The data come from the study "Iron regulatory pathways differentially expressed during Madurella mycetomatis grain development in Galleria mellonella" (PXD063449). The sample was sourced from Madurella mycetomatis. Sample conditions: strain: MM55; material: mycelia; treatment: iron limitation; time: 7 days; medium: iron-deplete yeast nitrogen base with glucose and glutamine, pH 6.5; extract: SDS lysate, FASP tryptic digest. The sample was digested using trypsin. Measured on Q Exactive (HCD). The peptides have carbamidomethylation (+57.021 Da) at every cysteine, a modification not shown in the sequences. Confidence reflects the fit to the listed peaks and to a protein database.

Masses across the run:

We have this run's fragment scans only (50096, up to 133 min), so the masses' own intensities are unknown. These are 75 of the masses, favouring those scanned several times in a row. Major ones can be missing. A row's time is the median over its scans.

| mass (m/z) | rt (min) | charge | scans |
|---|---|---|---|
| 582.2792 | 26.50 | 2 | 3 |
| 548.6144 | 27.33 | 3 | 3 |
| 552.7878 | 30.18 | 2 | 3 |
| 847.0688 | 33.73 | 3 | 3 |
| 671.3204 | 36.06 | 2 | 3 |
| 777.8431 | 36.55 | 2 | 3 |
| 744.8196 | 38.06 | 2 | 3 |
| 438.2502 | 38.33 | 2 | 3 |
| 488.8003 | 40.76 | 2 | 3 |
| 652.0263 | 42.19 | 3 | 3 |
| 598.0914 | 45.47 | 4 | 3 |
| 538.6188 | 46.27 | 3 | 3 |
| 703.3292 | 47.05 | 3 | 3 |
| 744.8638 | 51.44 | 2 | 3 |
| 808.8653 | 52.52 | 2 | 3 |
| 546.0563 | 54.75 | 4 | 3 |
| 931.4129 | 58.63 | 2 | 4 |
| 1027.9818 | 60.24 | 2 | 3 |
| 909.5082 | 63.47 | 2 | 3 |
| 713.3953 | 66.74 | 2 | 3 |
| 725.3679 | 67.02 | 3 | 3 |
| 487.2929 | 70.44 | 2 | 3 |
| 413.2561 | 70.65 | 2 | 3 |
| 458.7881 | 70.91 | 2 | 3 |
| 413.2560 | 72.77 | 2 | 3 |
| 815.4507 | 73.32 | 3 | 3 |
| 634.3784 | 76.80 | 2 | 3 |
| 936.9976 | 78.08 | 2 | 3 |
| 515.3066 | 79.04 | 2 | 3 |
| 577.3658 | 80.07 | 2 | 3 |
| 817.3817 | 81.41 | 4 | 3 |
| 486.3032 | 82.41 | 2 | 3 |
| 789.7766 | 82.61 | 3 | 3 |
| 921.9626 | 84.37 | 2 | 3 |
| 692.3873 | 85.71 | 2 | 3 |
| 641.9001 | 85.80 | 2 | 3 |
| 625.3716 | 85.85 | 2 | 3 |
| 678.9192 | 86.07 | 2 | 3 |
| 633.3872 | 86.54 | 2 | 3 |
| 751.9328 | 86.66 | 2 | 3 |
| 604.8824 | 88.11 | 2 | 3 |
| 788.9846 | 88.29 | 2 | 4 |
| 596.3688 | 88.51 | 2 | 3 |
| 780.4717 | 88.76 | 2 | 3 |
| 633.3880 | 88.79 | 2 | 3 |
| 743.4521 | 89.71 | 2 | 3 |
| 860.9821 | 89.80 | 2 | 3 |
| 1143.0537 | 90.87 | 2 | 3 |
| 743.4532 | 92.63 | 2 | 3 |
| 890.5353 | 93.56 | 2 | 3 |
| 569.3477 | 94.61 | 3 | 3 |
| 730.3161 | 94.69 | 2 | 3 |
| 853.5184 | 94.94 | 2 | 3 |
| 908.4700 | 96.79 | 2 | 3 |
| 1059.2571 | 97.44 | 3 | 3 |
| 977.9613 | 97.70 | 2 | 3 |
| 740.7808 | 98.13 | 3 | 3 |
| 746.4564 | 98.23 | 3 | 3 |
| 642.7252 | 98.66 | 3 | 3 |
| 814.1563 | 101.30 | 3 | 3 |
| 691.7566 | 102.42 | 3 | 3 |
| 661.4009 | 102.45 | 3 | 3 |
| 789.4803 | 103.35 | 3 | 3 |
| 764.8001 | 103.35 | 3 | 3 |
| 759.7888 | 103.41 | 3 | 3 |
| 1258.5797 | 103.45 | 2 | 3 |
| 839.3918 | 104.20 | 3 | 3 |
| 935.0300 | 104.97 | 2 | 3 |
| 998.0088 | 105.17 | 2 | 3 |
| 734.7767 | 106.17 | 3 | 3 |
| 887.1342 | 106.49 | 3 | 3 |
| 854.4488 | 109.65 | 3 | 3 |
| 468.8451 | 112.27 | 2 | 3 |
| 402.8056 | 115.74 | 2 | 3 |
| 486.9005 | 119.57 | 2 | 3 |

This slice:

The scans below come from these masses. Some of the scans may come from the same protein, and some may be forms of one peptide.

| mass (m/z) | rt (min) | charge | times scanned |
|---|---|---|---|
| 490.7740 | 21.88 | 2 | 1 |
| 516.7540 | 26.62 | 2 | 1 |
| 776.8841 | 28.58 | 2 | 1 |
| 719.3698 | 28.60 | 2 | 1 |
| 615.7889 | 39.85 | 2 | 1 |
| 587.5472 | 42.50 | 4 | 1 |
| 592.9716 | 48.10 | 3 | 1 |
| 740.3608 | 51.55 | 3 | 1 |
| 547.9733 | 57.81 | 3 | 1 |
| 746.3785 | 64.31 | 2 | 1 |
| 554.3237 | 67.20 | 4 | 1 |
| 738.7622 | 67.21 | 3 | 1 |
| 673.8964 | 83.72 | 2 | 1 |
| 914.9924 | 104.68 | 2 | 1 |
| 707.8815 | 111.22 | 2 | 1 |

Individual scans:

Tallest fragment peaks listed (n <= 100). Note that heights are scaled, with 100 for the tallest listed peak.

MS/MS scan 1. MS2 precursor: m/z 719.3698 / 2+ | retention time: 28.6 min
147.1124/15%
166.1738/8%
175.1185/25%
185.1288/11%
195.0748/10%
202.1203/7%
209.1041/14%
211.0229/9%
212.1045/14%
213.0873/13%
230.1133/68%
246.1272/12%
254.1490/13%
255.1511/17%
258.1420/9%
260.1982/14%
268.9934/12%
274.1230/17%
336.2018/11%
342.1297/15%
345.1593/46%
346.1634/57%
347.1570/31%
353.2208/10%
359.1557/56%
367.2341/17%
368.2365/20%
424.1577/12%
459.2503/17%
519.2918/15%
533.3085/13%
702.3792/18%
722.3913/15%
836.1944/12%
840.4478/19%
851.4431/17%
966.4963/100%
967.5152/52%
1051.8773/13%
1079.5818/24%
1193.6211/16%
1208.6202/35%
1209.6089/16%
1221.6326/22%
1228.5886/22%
Ranked matches: {"TQELPVRPNGETP": "strong, 85%"}
Labelled peaks: 966.4963 = y9, 230.1133 = b2, 346.1634 = y3, 359.1557 = b3, 1208.6202 = y11, 1079.5818 = y10, 1221.6326 = b11, 851.4431 = y8-H2O, 1193.6211 = a11, 342.1297 = b3-NH3, 212.1045 = b2-H2O, 213.0873 = b2-NH3, 202.1203 = a2

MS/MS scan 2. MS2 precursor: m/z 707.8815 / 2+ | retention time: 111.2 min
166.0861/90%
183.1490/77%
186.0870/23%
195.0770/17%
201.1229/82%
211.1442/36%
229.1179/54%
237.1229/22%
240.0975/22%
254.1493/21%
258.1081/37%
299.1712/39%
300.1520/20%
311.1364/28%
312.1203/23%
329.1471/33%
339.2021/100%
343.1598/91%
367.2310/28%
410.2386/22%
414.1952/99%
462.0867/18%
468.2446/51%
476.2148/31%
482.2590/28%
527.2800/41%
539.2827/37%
Ranked matches: {"DLNALLAPIQEAF": "very strong, 99%"}
Labelled peaks: 339.2021 = internal PIQ, 414.1952 = b4, 343.1598 = b3, 166.0861 = y1, 201.1229 = a2, 183.1490 = internal PI-CO, 229.1179 = b2, 468.2446 = internal PIQE, 527.2800 = b5, 299.1712 = internal LNA, 539.2827 = internal PIQEA, 258.1081 = internal QE, 211.1442 = internal PI, 329.1471 = internal QEA, 476.2148 = y4-H2O, 311.1364 = internal QEA-H2O, 186.0870 = internal NA, 240.0975 = internal QE-H2O, 410.2386 = internal APIQ, 237.1229 = y2

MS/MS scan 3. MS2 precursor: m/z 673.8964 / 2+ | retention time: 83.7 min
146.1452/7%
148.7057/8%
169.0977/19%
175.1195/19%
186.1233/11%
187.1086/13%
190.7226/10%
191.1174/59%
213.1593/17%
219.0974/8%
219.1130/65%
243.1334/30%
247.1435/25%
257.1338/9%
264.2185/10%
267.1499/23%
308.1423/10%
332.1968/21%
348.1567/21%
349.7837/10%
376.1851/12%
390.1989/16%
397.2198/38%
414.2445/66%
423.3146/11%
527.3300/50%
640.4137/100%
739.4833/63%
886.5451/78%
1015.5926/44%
Ranked matches: {"AFIEFVLLPAAR": "very strong, 99%"}
Labelled peaks: 640.4137 = y6, 886.5451 = y8, 414.2445 = y4, 219.1130 = b2, 739.4833 = y7, 191.1174 = a2, 527.3300 = y5, 1015.5926 = y9, 397.2198 = y4-NH3, 243.1334 = internal IE, 247.1435 = internal FV, 332.1968 = b3, 175.1195 = y1, 169.0977 = internal PA, 213.1593 = internal VL, 376.1851 = internal EFV

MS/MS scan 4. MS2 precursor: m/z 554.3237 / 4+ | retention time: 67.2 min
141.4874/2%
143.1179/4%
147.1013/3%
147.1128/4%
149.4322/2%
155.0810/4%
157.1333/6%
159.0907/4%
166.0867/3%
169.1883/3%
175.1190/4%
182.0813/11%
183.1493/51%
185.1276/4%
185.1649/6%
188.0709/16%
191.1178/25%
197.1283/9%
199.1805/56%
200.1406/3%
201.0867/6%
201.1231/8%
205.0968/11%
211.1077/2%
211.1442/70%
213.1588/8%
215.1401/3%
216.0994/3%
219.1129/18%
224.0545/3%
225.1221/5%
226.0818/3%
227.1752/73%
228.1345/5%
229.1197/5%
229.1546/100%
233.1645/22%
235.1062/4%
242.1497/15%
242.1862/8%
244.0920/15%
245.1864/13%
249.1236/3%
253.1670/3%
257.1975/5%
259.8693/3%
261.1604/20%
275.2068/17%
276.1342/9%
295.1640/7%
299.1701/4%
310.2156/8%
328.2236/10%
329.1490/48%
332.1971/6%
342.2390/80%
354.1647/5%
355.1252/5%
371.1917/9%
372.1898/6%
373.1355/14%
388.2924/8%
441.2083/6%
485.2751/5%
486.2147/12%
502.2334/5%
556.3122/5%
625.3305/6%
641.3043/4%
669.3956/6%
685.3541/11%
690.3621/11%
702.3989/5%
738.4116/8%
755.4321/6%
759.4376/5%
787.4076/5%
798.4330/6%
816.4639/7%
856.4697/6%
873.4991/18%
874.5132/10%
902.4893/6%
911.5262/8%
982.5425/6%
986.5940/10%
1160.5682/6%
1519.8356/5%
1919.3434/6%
Ranked matches: {"FALIKENLAEVLNEEIIKK": "strong, 90%"}
Labelled peaks: 191.1178 = a2, 873.4991 = y7, 219.1129 = b2, 275.2068 = y2, 986.5940 = y8, 388.2924 = y3, 911.5262 = b8-H2O, 816.4639 = b7, 856.4697 = y7-NH3, 332.1971 = b3, 556.3122 = b10-H2O^2, 257.1975 = y2-H2O, 147.1128 = y1

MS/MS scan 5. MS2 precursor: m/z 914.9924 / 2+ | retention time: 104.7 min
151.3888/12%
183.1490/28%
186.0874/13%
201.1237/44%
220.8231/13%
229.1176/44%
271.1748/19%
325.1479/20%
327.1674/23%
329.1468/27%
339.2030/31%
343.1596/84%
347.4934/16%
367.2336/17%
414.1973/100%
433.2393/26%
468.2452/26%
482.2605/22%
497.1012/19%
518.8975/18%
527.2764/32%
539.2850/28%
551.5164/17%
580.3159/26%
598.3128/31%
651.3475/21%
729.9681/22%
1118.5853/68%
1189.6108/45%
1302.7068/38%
Against scan 2, this peptide measures about 414.22 Da heavier. Shared peaks include that scan's b2, b3, b4 and b5. Moved by the same mass: that scan's y1 to 580.3159 (y5 here), y2 to 651.3475 (y6 here).
Ranked matches: {"DLNALLAPIQEAFQASK": "very strong, 99%"}
Labelled peaks: 414.1973 = b4, 343.1596 = b3, 1118.5853 = y10, 1189.6108 = y11, 229.1176 = b2, 201.1237 = a2, 1302.7068 = y12, 527.2764 = b5, 339.2030 = internal PIQ, 539.2850 = internal PIQEA, 329.1468 = internal QEA, 433.2393 = y4, 580.3159 = y5, 468.2452 = internal PIQE, 651.3475 = y6, 325.1479 = b3-H2O, 186.0874 = internal NA

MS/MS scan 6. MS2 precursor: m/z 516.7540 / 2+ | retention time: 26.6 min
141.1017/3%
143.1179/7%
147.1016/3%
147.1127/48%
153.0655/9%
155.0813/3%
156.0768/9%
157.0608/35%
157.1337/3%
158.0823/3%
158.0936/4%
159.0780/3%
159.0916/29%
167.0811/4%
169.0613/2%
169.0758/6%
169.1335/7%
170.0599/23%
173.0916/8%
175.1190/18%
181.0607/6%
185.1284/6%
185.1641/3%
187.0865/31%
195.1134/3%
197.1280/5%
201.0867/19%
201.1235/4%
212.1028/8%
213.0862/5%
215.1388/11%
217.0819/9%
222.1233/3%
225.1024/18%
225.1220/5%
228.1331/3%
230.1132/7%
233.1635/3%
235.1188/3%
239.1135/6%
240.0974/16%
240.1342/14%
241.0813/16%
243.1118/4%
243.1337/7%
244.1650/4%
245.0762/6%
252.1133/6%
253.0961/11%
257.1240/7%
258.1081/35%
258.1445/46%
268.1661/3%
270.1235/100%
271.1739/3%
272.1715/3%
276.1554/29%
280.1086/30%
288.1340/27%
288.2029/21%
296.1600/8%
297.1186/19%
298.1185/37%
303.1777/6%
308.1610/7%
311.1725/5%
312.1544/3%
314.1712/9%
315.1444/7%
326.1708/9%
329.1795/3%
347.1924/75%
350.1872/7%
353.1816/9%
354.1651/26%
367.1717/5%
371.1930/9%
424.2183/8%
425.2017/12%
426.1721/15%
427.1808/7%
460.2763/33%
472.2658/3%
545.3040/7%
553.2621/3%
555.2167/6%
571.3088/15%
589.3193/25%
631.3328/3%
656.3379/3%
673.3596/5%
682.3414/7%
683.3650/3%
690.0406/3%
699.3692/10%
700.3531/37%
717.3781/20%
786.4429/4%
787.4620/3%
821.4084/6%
Ranked matches: {"EWQEIAEK": "very strong, 99%"}
Labelled peaks: 347.1924 = y3, 147.1127 = y1, 258.1445 = y2-H2O, 298.1185 = b2-H2O, 700.3531 = y6-NH3, 460.2763 = y4, 276.1554 = y2, 159.0916 = immonium W, 288.1340 = a2, 589.3193 = y5, 717.3781 = y6, 571.3088 = y5-H2O, 699.3692 = y6-H2O, 314.1712 = internal EIA, 353.1816 = internal QEI-H2O, 371.1930 = internal QEI, 296.1600 = internal EIA-H2O, 350.1872 = y6-H2O^2, 555.2167 = b4-H2O, 329.1795 = y3-H2O

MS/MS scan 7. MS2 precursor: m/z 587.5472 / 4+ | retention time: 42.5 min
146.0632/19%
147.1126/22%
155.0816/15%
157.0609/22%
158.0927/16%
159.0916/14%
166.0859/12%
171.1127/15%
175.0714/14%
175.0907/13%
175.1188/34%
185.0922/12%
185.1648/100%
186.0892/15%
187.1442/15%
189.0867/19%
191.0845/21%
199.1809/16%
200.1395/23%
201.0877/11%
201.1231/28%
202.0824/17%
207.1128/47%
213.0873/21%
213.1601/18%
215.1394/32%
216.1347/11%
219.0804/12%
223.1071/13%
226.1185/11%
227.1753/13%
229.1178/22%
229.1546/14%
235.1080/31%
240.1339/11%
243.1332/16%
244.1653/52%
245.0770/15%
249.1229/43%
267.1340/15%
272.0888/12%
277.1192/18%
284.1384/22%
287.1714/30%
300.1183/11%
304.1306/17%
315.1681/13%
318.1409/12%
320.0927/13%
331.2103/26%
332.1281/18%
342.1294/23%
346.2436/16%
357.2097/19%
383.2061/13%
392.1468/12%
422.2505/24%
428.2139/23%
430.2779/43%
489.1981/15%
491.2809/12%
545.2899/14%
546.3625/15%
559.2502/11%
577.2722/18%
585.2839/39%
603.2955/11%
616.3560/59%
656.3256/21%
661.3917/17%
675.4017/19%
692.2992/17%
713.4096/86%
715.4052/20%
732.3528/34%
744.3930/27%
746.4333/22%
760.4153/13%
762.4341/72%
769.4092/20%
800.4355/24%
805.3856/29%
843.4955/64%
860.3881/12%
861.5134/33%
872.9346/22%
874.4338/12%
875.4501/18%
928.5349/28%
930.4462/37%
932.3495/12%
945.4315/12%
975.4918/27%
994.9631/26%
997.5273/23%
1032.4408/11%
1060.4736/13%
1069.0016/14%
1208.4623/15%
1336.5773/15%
Ranked matches: {"MSSSDPDSKIDLLDPAETVAKK": "strong, 90%"}
Labelled peaks: 762.4341 = y14-NH3^2, 843.4955 = y8, 422.2505 = y8^2, 147.1126 = y1, 746.4333 = y7, 191.0845 = a2, 675.4017 = y6, 346.2436 = y3, 546.3625 = y5, 219.0804 = b2

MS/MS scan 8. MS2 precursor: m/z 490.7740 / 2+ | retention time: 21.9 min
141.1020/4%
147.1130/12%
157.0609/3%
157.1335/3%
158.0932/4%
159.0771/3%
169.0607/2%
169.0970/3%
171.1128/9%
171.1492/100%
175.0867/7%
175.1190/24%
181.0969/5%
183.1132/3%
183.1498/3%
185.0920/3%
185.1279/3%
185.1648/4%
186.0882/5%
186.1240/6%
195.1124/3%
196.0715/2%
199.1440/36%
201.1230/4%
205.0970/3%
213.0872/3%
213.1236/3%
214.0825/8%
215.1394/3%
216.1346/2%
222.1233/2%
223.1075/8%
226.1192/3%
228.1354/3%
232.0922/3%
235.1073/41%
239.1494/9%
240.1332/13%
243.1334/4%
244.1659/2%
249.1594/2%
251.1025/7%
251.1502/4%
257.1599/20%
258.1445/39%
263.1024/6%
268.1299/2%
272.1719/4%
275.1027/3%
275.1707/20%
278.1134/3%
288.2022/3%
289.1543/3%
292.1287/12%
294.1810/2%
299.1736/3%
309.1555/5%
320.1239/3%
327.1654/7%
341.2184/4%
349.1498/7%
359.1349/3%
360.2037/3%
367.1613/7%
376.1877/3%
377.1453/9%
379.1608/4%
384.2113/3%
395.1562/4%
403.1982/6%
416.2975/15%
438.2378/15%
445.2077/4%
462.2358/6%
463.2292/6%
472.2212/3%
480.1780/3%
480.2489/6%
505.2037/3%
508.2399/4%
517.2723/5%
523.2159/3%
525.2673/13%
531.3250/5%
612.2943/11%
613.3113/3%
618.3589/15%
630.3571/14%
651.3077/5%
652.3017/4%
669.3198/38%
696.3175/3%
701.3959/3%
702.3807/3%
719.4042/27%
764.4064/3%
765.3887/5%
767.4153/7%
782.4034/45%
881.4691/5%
Ranked matches: {"VVLGSSYQK": "very strong, 99%"}
Labelled peaks: 171.1492 = a2, 782.4034 = y7, 258.1445 = y2-NH3, 669.3198 = y6, 199.1440 = b2, 275.1707 = y2, 257.1599 = y2-H2O, 438.2378 = y3, 525.2673 = y4, 292.1287 = internal YQ, 147.1130 = y1, 612.2943 = y5, 171.1128 = internal LG, 223.1075 = internal SY-CO, 214.0825 = internal GSS-H2O, 251.1025 = internal SY, 651.3077 = y6-H2O, 881.4691 = y8, 379.1608 = internal SYQ, 395.1562 = internal GSSY, 508.2399 = y4-NH3, 232.0922 = internal GSS

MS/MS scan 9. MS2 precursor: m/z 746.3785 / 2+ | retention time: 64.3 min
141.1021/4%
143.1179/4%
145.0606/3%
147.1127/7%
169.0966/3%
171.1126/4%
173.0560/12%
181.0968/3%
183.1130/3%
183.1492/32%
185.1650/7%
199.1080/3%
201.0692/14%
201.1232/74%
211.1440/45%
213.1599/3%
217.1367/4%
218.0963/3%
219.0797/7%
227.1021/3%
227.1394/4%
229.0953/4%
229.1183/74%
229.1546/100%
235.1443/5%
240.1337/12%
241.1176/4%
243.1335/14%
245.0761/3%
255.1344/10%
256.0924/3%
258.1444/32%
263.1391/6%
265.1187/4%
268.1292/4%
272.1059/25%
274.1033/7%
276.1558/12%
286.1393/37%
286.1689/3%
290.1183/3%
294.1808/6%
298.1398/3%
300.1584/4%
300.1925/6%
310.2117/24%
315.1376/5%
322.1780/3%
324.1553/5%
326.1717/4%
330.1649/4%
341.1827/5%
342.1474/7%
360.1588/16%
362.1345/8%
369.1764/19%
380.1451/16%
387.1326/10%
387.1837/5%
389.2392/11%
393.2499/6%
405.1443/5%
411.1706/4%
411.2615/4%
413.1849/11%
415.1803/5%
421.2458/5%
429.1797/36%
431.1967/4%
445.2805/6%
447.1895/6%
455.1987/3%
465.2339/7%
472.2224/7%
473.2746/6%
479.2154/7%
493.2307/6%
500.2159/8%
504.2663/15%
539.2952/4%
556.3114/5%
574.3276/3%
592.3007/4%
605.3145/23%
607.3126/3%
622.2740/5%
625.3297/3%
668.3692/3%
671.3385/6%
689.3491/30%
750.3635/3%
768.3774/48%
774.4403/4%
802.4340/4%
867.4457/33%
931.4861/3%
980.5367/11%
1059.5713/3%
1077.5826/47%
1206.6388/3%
Ranked matches: {"DGLEPLVYTDIEK": "strong, 90%"}
Labelled peaks: 768.3774 = y6, 1077.5826 = y9, 286.1393 = b3, 867.4457 = y7, 258.1444 = a3, 689.3491 = internal PLVYTD, 310.2117 = internal PLV, 605.3145 = y5, 380.1451 = internal YTD, 504.2663 = y4, 173.0560 = b2, 276.1558 = y2, 389.2392 = y3, 980.5367 = y8, 362.1345 = internal YTD-H2O, 479.2154 = internal VYTD, 147.1127 = y1, 473.2746 = internal PLVY, 493.2307 = internal YTDI, 415.1803 = b4, 330.1649 = internal TDI, 268.1292 = b3-H2O, 539.2952 = y9^2, 145.0606 = a2, 750.3635 = y6-H2O, 574.3276 = internal PLVYT, 1059.5713 = y9-H2O, 607.3126 = b6-H2O

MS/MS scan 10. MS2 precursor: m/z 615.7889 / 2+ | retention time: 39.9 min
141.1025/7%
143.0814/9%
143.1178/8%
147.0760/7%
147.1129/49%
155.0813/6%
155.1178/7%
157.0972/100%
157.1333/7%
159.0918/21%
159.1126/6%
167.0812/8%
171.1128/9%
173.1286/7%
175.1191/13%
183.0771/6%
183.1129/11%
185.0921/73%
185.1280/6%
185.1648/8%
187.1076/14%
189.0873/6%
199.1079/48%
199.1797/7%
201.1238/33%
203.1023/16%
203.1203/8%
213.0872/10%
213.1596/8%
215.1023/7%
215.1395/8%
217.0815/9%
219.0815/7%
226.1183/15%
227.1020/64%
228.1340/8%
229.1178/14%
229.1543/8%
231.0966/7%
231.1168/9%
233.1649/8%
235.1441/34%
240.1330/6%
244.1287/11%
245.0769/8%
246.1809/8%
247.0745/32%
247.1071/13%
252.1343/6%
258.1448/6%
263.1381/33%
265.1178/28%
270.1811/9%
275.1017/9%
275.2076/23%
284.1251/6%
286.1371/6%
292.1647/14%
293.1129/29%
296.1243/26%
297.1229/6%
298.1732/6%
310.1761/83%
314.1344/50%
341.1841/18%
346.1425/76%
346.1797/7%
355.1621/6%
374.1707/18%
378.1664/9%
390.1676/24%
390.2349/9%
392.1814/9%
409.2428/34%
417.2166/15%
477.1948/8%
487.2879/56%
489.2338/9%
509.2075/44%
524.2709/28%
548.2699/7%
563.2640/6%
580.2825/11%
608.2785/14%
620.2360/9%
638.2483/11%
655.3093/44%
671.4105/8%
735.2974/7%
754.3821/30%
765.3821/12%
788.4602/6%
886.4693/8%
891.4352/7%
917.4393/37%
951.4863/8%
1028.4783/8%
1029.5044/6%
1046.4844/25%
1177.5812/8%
Ranked matches: {"SPEYVMDVYK": "very strong, 99%"}
Labelled peaks: 157.0972 = a2, 310.1761 = y2, 346.1425 = internal VMD, 185.0921 = b2, 314.1344 = b3, 147.1129 = y1, 509.2075 = internal YVMD, 655.3093 = y5, 917.4393 = y7, 409.2428 = y3, 754.3821 = y6, 524.2709 = y4, 296.1243 = b3-H2O, 1046.4844 = y8, 390.1676 = internal PEY, 374.1707 = internal EYV-H2O, 292.1647 = y2-H2O, 489.2338 = internal PEYV, 392.1814 = internal EYV, 378.1664 = internal DVY, 1028.4783 = y8-H2O, 167.0812 = b2-H2O, 477.1948 = b4, 735.2974 = internal PEYVMD, 286.1371 = a3, 563.2640 = y9-H2O^2

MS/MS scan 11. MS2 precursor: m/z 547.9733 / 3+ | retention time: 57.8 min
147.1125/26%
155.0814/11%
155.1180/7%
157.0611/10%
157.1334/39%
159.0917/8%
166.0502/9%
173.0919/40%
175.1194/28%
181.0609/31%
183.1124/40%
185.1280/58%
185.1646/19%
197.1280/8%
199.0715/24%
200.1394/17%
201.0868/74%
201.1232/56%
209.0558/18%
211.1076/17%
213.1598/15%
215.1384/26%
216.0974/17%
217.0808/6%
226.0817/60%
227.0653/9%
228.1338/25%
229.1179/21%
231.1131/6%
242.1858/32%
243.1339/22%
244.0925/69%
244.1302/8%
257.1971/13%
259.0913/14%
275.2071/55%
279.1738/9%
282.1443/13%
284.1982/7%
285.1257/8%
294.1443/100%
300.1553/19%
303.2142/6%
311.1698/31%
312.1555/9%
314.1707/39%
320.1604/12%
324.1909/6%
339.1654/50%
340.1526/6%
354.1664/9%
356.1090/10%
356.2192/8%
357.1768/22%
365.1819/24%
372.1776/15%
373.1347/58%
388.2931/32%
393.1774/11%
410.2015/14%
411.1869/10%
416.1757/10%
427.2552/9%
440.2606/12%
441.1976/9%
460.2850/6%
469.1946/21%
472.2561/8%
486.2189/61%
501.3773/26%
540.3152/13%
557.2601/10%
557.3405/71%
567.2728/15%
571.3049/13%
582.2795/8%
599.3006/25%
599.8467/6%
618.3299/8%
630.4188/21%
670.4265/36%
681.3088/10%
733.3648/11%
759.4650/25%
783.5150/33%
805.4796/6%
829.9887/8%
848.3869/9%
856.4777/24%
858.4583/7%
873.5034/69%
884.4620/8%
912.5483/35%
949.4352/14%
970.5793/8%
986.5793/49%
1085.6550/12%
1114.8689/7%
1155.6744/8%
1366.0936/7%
Relative to scan 4, this peptide measures about 572.37 Da lighter. Shared peaks include that scan's y1, y2, y3, y7 and y8. Moved by the same mass: scan 4's b7 to 244.0925 (b2 here).
Ranked matches: {"ENLAEVLNEEIIKK": "very strong, 99%"}
Labelled peaks: 244.0925 = b2, 873.5034 = y7, 486.2189 = internal LNEE, 226.0817 = b2-H2O, 373.1347 = internal NEE, 275.2071 = y2, 339.1654 = b3-H2O, 986.5793 = y8, 314.1707 = internal LAE, 388.2931 = y3, 501.3773 = y4, 147.1125 = y1, 759.4650 = y6, 856.4777 = y7-NH3, 357.1768 = b3, 630.4188 = y5, 300.1553 = internal AEV, 216.0974 = a2, 372.1776 = internal EEI, 410.2015 = b4-H2O, 257.1971 = y2-H2O, 282.1443 = internal AEV-H2O, 1085.6550 = y9, 411.1869 = b4-NH3, 557.2601 = b5, 227.0653 = b2-NH3, 354.1664 = internal EEI-H2O, 356.2192 = internal EII, 340.1526 = b3-NH3

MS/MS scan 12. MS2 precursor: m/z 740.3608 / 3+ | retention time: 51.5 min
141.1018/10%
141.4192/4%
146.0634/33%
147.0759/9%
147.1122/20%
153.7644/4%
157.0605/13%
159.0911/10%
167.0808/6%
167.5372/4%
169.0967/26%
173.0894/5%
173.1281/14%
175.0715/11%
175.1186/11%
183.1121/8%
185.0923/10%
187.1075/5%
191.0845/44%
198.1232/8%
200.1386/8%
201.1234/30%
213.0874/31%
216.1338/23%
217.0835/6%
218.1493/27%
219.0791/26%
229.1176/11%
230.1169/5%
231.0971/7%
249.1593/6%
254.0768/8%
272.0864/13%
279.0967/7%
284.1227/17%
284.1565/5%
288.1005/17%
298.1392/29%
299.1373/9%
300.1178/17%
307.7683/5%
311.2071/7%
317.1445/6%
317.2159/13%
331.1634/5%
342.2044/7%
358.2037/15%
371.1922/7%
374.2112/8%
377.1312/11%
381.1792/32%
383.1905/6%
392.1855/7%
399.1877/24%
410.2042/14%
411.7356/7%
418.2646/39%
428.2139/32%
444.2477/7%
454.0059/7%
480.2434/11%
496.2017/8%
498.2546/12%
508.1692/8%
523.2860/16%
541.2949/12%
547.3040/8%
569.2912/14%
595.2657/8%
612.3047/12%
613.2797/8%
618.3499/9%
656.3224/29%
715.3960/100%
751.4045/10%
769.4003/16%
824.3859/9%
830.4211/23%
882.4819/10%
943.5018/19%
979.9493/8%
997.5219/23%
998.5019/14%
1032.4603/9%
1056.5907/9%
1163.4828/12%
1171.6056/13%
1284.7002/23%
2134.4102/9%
Compared with scan 7, the neutral mass is about 128.10 Da lighter. Recurring here: scan 7's b2 and y1. Moved by the same mass, divided by the ion's charge: scan 7's y3 to 218.1493 (y2 here), y5 to 418.2646 (y4 here), y6 to 547.3040 (y5 here), y8 to 715.3960 (y7 here), y8^2 to 358.2037 (y7^2 here).
Ranked matches: {"MSSSDPDSKIDLLDPAETVAK": "very strong, 99%"}
Labelled peaks: 715.3960 = y7, 191.0845 = a2, 418.2646 = y4, 428.2139 = internal PDSK, 201.1234 = y2-NH3, 298.1392 = internal PAE, 656.3224 = internal PDSKID, 218.1493 = y2, 219.0791 = b2, 399.1877 = internal PAET, 1284.7002 = y12, 830.4211 = y8, 147.1122 = y1, 943.5018 = y9, 284.1227 = internal DPA, 300.1178 = internal SDP, 288.1005 = b3-H2O, 358.2037 = y7^2, 569.2912 = internal PAETVA, 317.2159 = y3, 498.2546 = internal PAETV, 1163.4828 = b11, 541.2949 = internal PDSKI, 377.1312 = internal SSSD, 1056.5907 = y10, 618.3499 = y6, 547.3040 = y5, 508.1692 = b5, 200.1386 = y2-H2O

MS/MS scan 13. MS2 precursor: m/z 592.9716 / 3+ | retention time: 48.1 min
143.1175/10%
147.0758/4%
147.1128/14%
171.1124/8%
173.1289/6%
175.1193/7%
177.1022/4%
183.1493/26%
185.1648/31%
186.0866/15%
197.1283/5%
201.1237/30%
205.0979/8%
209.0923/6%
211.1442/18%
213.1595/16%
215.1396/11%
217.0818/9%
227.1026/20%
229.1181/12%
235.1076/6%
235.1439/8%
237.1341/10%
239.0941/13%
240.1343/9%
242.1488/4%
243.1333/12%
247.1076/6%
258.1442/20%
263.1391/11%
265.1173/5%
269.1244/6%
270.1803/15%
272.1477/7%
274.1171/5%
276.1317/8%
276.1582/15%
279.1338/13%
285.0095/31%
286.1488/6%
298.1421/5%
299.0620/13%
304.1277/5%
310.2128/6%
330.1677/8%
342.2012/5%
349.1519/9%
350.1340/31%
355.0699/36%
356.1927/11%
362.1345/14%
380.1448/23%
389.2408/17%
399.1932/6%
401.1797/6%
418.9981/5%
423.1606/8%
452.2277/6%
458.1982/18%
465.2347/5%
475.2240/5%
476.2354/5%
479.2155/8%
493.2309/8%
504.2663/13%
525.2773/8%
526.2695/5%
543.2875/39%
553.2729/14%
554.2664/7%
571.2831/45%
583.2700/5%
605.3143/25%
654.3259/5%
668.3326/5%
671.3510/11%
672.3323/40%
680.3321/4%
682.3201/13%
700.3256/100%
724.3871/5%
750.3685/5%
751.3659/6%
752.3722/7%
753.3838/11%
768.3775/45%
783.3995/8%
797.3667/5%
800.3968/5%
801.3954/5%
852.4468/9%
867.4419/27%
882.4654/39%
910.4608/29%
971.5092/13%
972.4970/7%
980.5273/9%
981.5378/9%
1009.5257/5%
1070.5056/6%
Against scan 9, this peptide measures about 285.15 Da heavier. Shared peaks include scan 9's y1, y2, y3, y4, y5, y6, y7 and y8. Shifted by that mass: that scan's b2 to 458.1982 (b4 here), b3 to 571.2831 (b5 here), b4 to 700.3256 (b6 here).
Ranked matches: {"ERDGLEPLVYTDIEK": "very strong, 99%"}
Labelled peaks: 700.3256 = b6, 768.3775 = y6, 571.2831 = b5, 672.3323 = a6, 882.4654 = a8, 543.2875 = a5, 910.4608 = b8, 867.4419 = y7, 605.3143 = y5, 380.1448 = internal YTD, 258.1442 = y2-H2O, 458.1982 = b4, 389.2408 = y3, 276.1582 = y2, 147.1128 = y1, 553.2729 = b5-H2O, 362.1345 = internal YTD-H2O, 504.2663 = y4, 682.3201 = b6-H2O, 981.5378 = a9, 980.5273 = y8, 493.2309 = internal YTDI, 479.2155 = internal VYTD, 330.1677 = internal TDI, 399.1932 = b7^2, 310.2128 = internal PLV, 269.1244 = b2-NH3, 401.1797 = b3, 286.1488 = b2, 750.3685 = y6-H2O, 1009.5257 = b9

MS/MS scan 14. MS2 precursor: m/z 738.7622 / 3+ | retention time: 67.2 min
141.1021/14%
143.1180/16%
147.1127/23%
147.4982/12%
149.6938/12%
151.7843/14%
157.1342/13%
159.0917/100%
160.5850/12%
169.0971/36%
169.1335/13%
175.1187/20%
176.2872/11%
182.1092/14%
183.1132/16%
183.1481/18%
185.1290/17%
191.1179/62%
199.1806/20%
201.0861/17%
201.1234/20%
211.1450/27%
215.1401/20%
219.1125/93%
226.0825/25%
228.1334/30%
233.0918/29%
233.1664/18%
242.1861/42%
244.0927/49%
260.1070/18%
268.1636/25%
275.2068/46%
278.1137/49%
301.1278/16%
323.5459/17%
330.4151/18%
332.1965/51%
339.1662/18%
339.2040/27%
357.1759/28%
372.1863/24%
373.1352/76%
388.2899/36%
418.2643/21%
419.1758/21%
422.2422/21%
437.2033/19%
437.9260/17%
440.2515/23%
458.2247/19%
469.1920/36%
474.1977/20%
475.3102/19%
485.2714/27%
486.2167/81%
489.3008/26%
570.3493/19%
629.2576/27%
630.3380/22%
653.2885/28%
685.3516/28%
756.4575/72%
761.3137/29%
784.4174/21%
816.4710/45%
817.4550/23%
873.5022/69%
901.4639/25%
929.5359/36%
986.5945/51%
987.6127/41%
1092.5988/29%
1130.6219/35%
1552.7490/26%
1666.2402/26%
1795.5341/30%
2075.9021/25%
The same neutral mass as scan 4, in a different charge state and at about the same time. Recurring here: scan 4's b2, b3, b7, y1, y2, y3, y7 and y8.
Ranked matches: {"FALIKENLAEVLNEEIIKK": "very strong, 99%"}
Labelled peaks: 219.1125 = b2, 486.2167 = internal LNEE, 373.1352 = internal NEE, 873.5022 = y7, 191.1179 = a2, 986.5945 = y8, 332.1965 = b3, 275.2068 = y2, 816.4710 = b7, 388.2899 = y3, 929.5359 = b8, 357.1759 = internal ENL, 485.2714 = internal IKEN, 372.1863 = internal KEN, 147.1127 = y1, 784.4174 = b14-NH3^2, 339.1662 = internal ENL-H2O

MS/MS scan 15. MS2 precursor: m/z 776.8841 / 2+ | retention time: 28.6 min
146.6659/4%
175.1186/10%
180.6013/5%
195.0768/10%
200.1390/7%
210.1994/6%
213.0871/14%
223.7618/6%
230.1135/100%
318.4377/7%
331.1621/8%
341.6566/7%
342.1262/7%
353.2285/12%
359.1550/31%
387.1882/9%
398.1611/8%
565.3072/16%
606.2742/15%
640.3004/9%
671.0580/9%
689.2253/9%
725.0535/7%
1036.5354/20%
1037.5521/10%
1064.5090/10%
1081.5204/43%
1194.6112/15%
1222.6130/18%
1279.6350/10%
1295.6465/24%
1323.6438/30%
Relative to scan 1, this peptide measures about 115.03 Da heavier. Shared peaks include that scan's b2 and b3. Shifted by that mass: that scan's y9 to 1081.5204 (y10 here), y10 to 1194.6112 (y11 here).
Ranked matches: {"TQELPVRPN(+0.98)GETPN": "strong, 85%"}
Labelled peaks: 230.1135 = b2, 1081.5204 = y10, 359.1550 = b3, 1323.6438 = b12, 1036.5354 = b9, 1222.6130 = b11, 565.3072 = internal PVRPN(+0.98), 1194.6112 = y11, 213.0871 = b2-NH3, 353.2285 = internal PVR, 1064.5090 = y10-NH3, 331.1621 = y3, 342.1262 = b3-NH3

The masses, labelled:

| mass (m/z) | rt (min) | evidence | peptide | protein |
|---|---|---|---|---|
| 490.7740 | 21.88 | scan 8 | VVLGSSYQK | Tyrosine--tRNA ligase (A0A175VWQ8) |
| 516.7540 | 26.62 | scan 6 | EWQEIAEK | Tyrosine--tRNA ligase (A0A175VWQ8) |
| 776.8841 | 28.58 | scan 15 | TQELPVRPN(+0.98)GETPN | Tyrosine--tRNA ligase (A0A175VWQ8) |
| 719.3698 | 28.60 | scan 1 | TQELPVRPNGETP | Tyrosine--tRNA ligase (A0A175VWQ8) |
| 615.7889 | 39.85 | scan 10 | SPEYVMDVYK | Tyrosine--tRNA ligase (A0A175VWQ8) |
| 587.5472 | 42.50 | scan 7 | MSSSDPDSKIDLLDPAETVAKK | Tyrosine--tRNA ligase (A0A175VWQ8) |
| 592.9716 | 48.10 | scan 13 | ERDGLEPLVYTDIEK | Tyrosine--tRNA ligase (A0A175VWQ8) |
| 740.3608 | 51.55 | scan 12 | MSSSDPDSKIDLLDPAETVAK | Tyrosine--tRNA ligase (A0A175VWQ8) |
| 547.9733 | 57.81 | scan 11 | ENLAEVLNEEIIKK | Tyrosine--tRNA ligase (A0A175VWQ8) |
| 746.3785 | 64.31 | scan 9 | DGLEPLVYTDIEK | Tyrosine--tRNA ligase (A0A175VWQ8) |
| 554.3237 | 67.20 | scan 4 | FALIKENLAEVLNEEIIKK | Tyrosine--tRNA ligase (A0A175VWQ8) |
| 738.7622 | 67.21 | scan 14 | FALIKENLAEVLNEEIIKK | Tyrosine--tRNA ligase (A0A175VWQ8) |
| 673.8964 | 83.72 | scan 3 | AFIEFVLLPAAR | Tyrosine--tRNA ligase (A0A175VWQ8) |
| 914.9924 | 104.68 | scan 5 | DLNALLAPIQEAFQASK | Tyrosine--tRNA ligase (A0A175VWQ8) |
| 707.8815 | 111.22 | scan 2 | DLNALLAPIQEAF | Tyrosine--tRNA ligase (A0A175VWQ8) |

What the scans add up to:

- Scans 1, 2, 3, 4, 5, 6, 7, 8, 9, 10, 11, 12, 13, 14 and 15: 14 peptides of Tyrosine--tRNA ligase (MMYC01_207742, A0A175VWQ8). These scans cover residues 10-28, 117-135, 223-244, 262-273, 285-299, 321-345 and 375-388 of its 388 residues.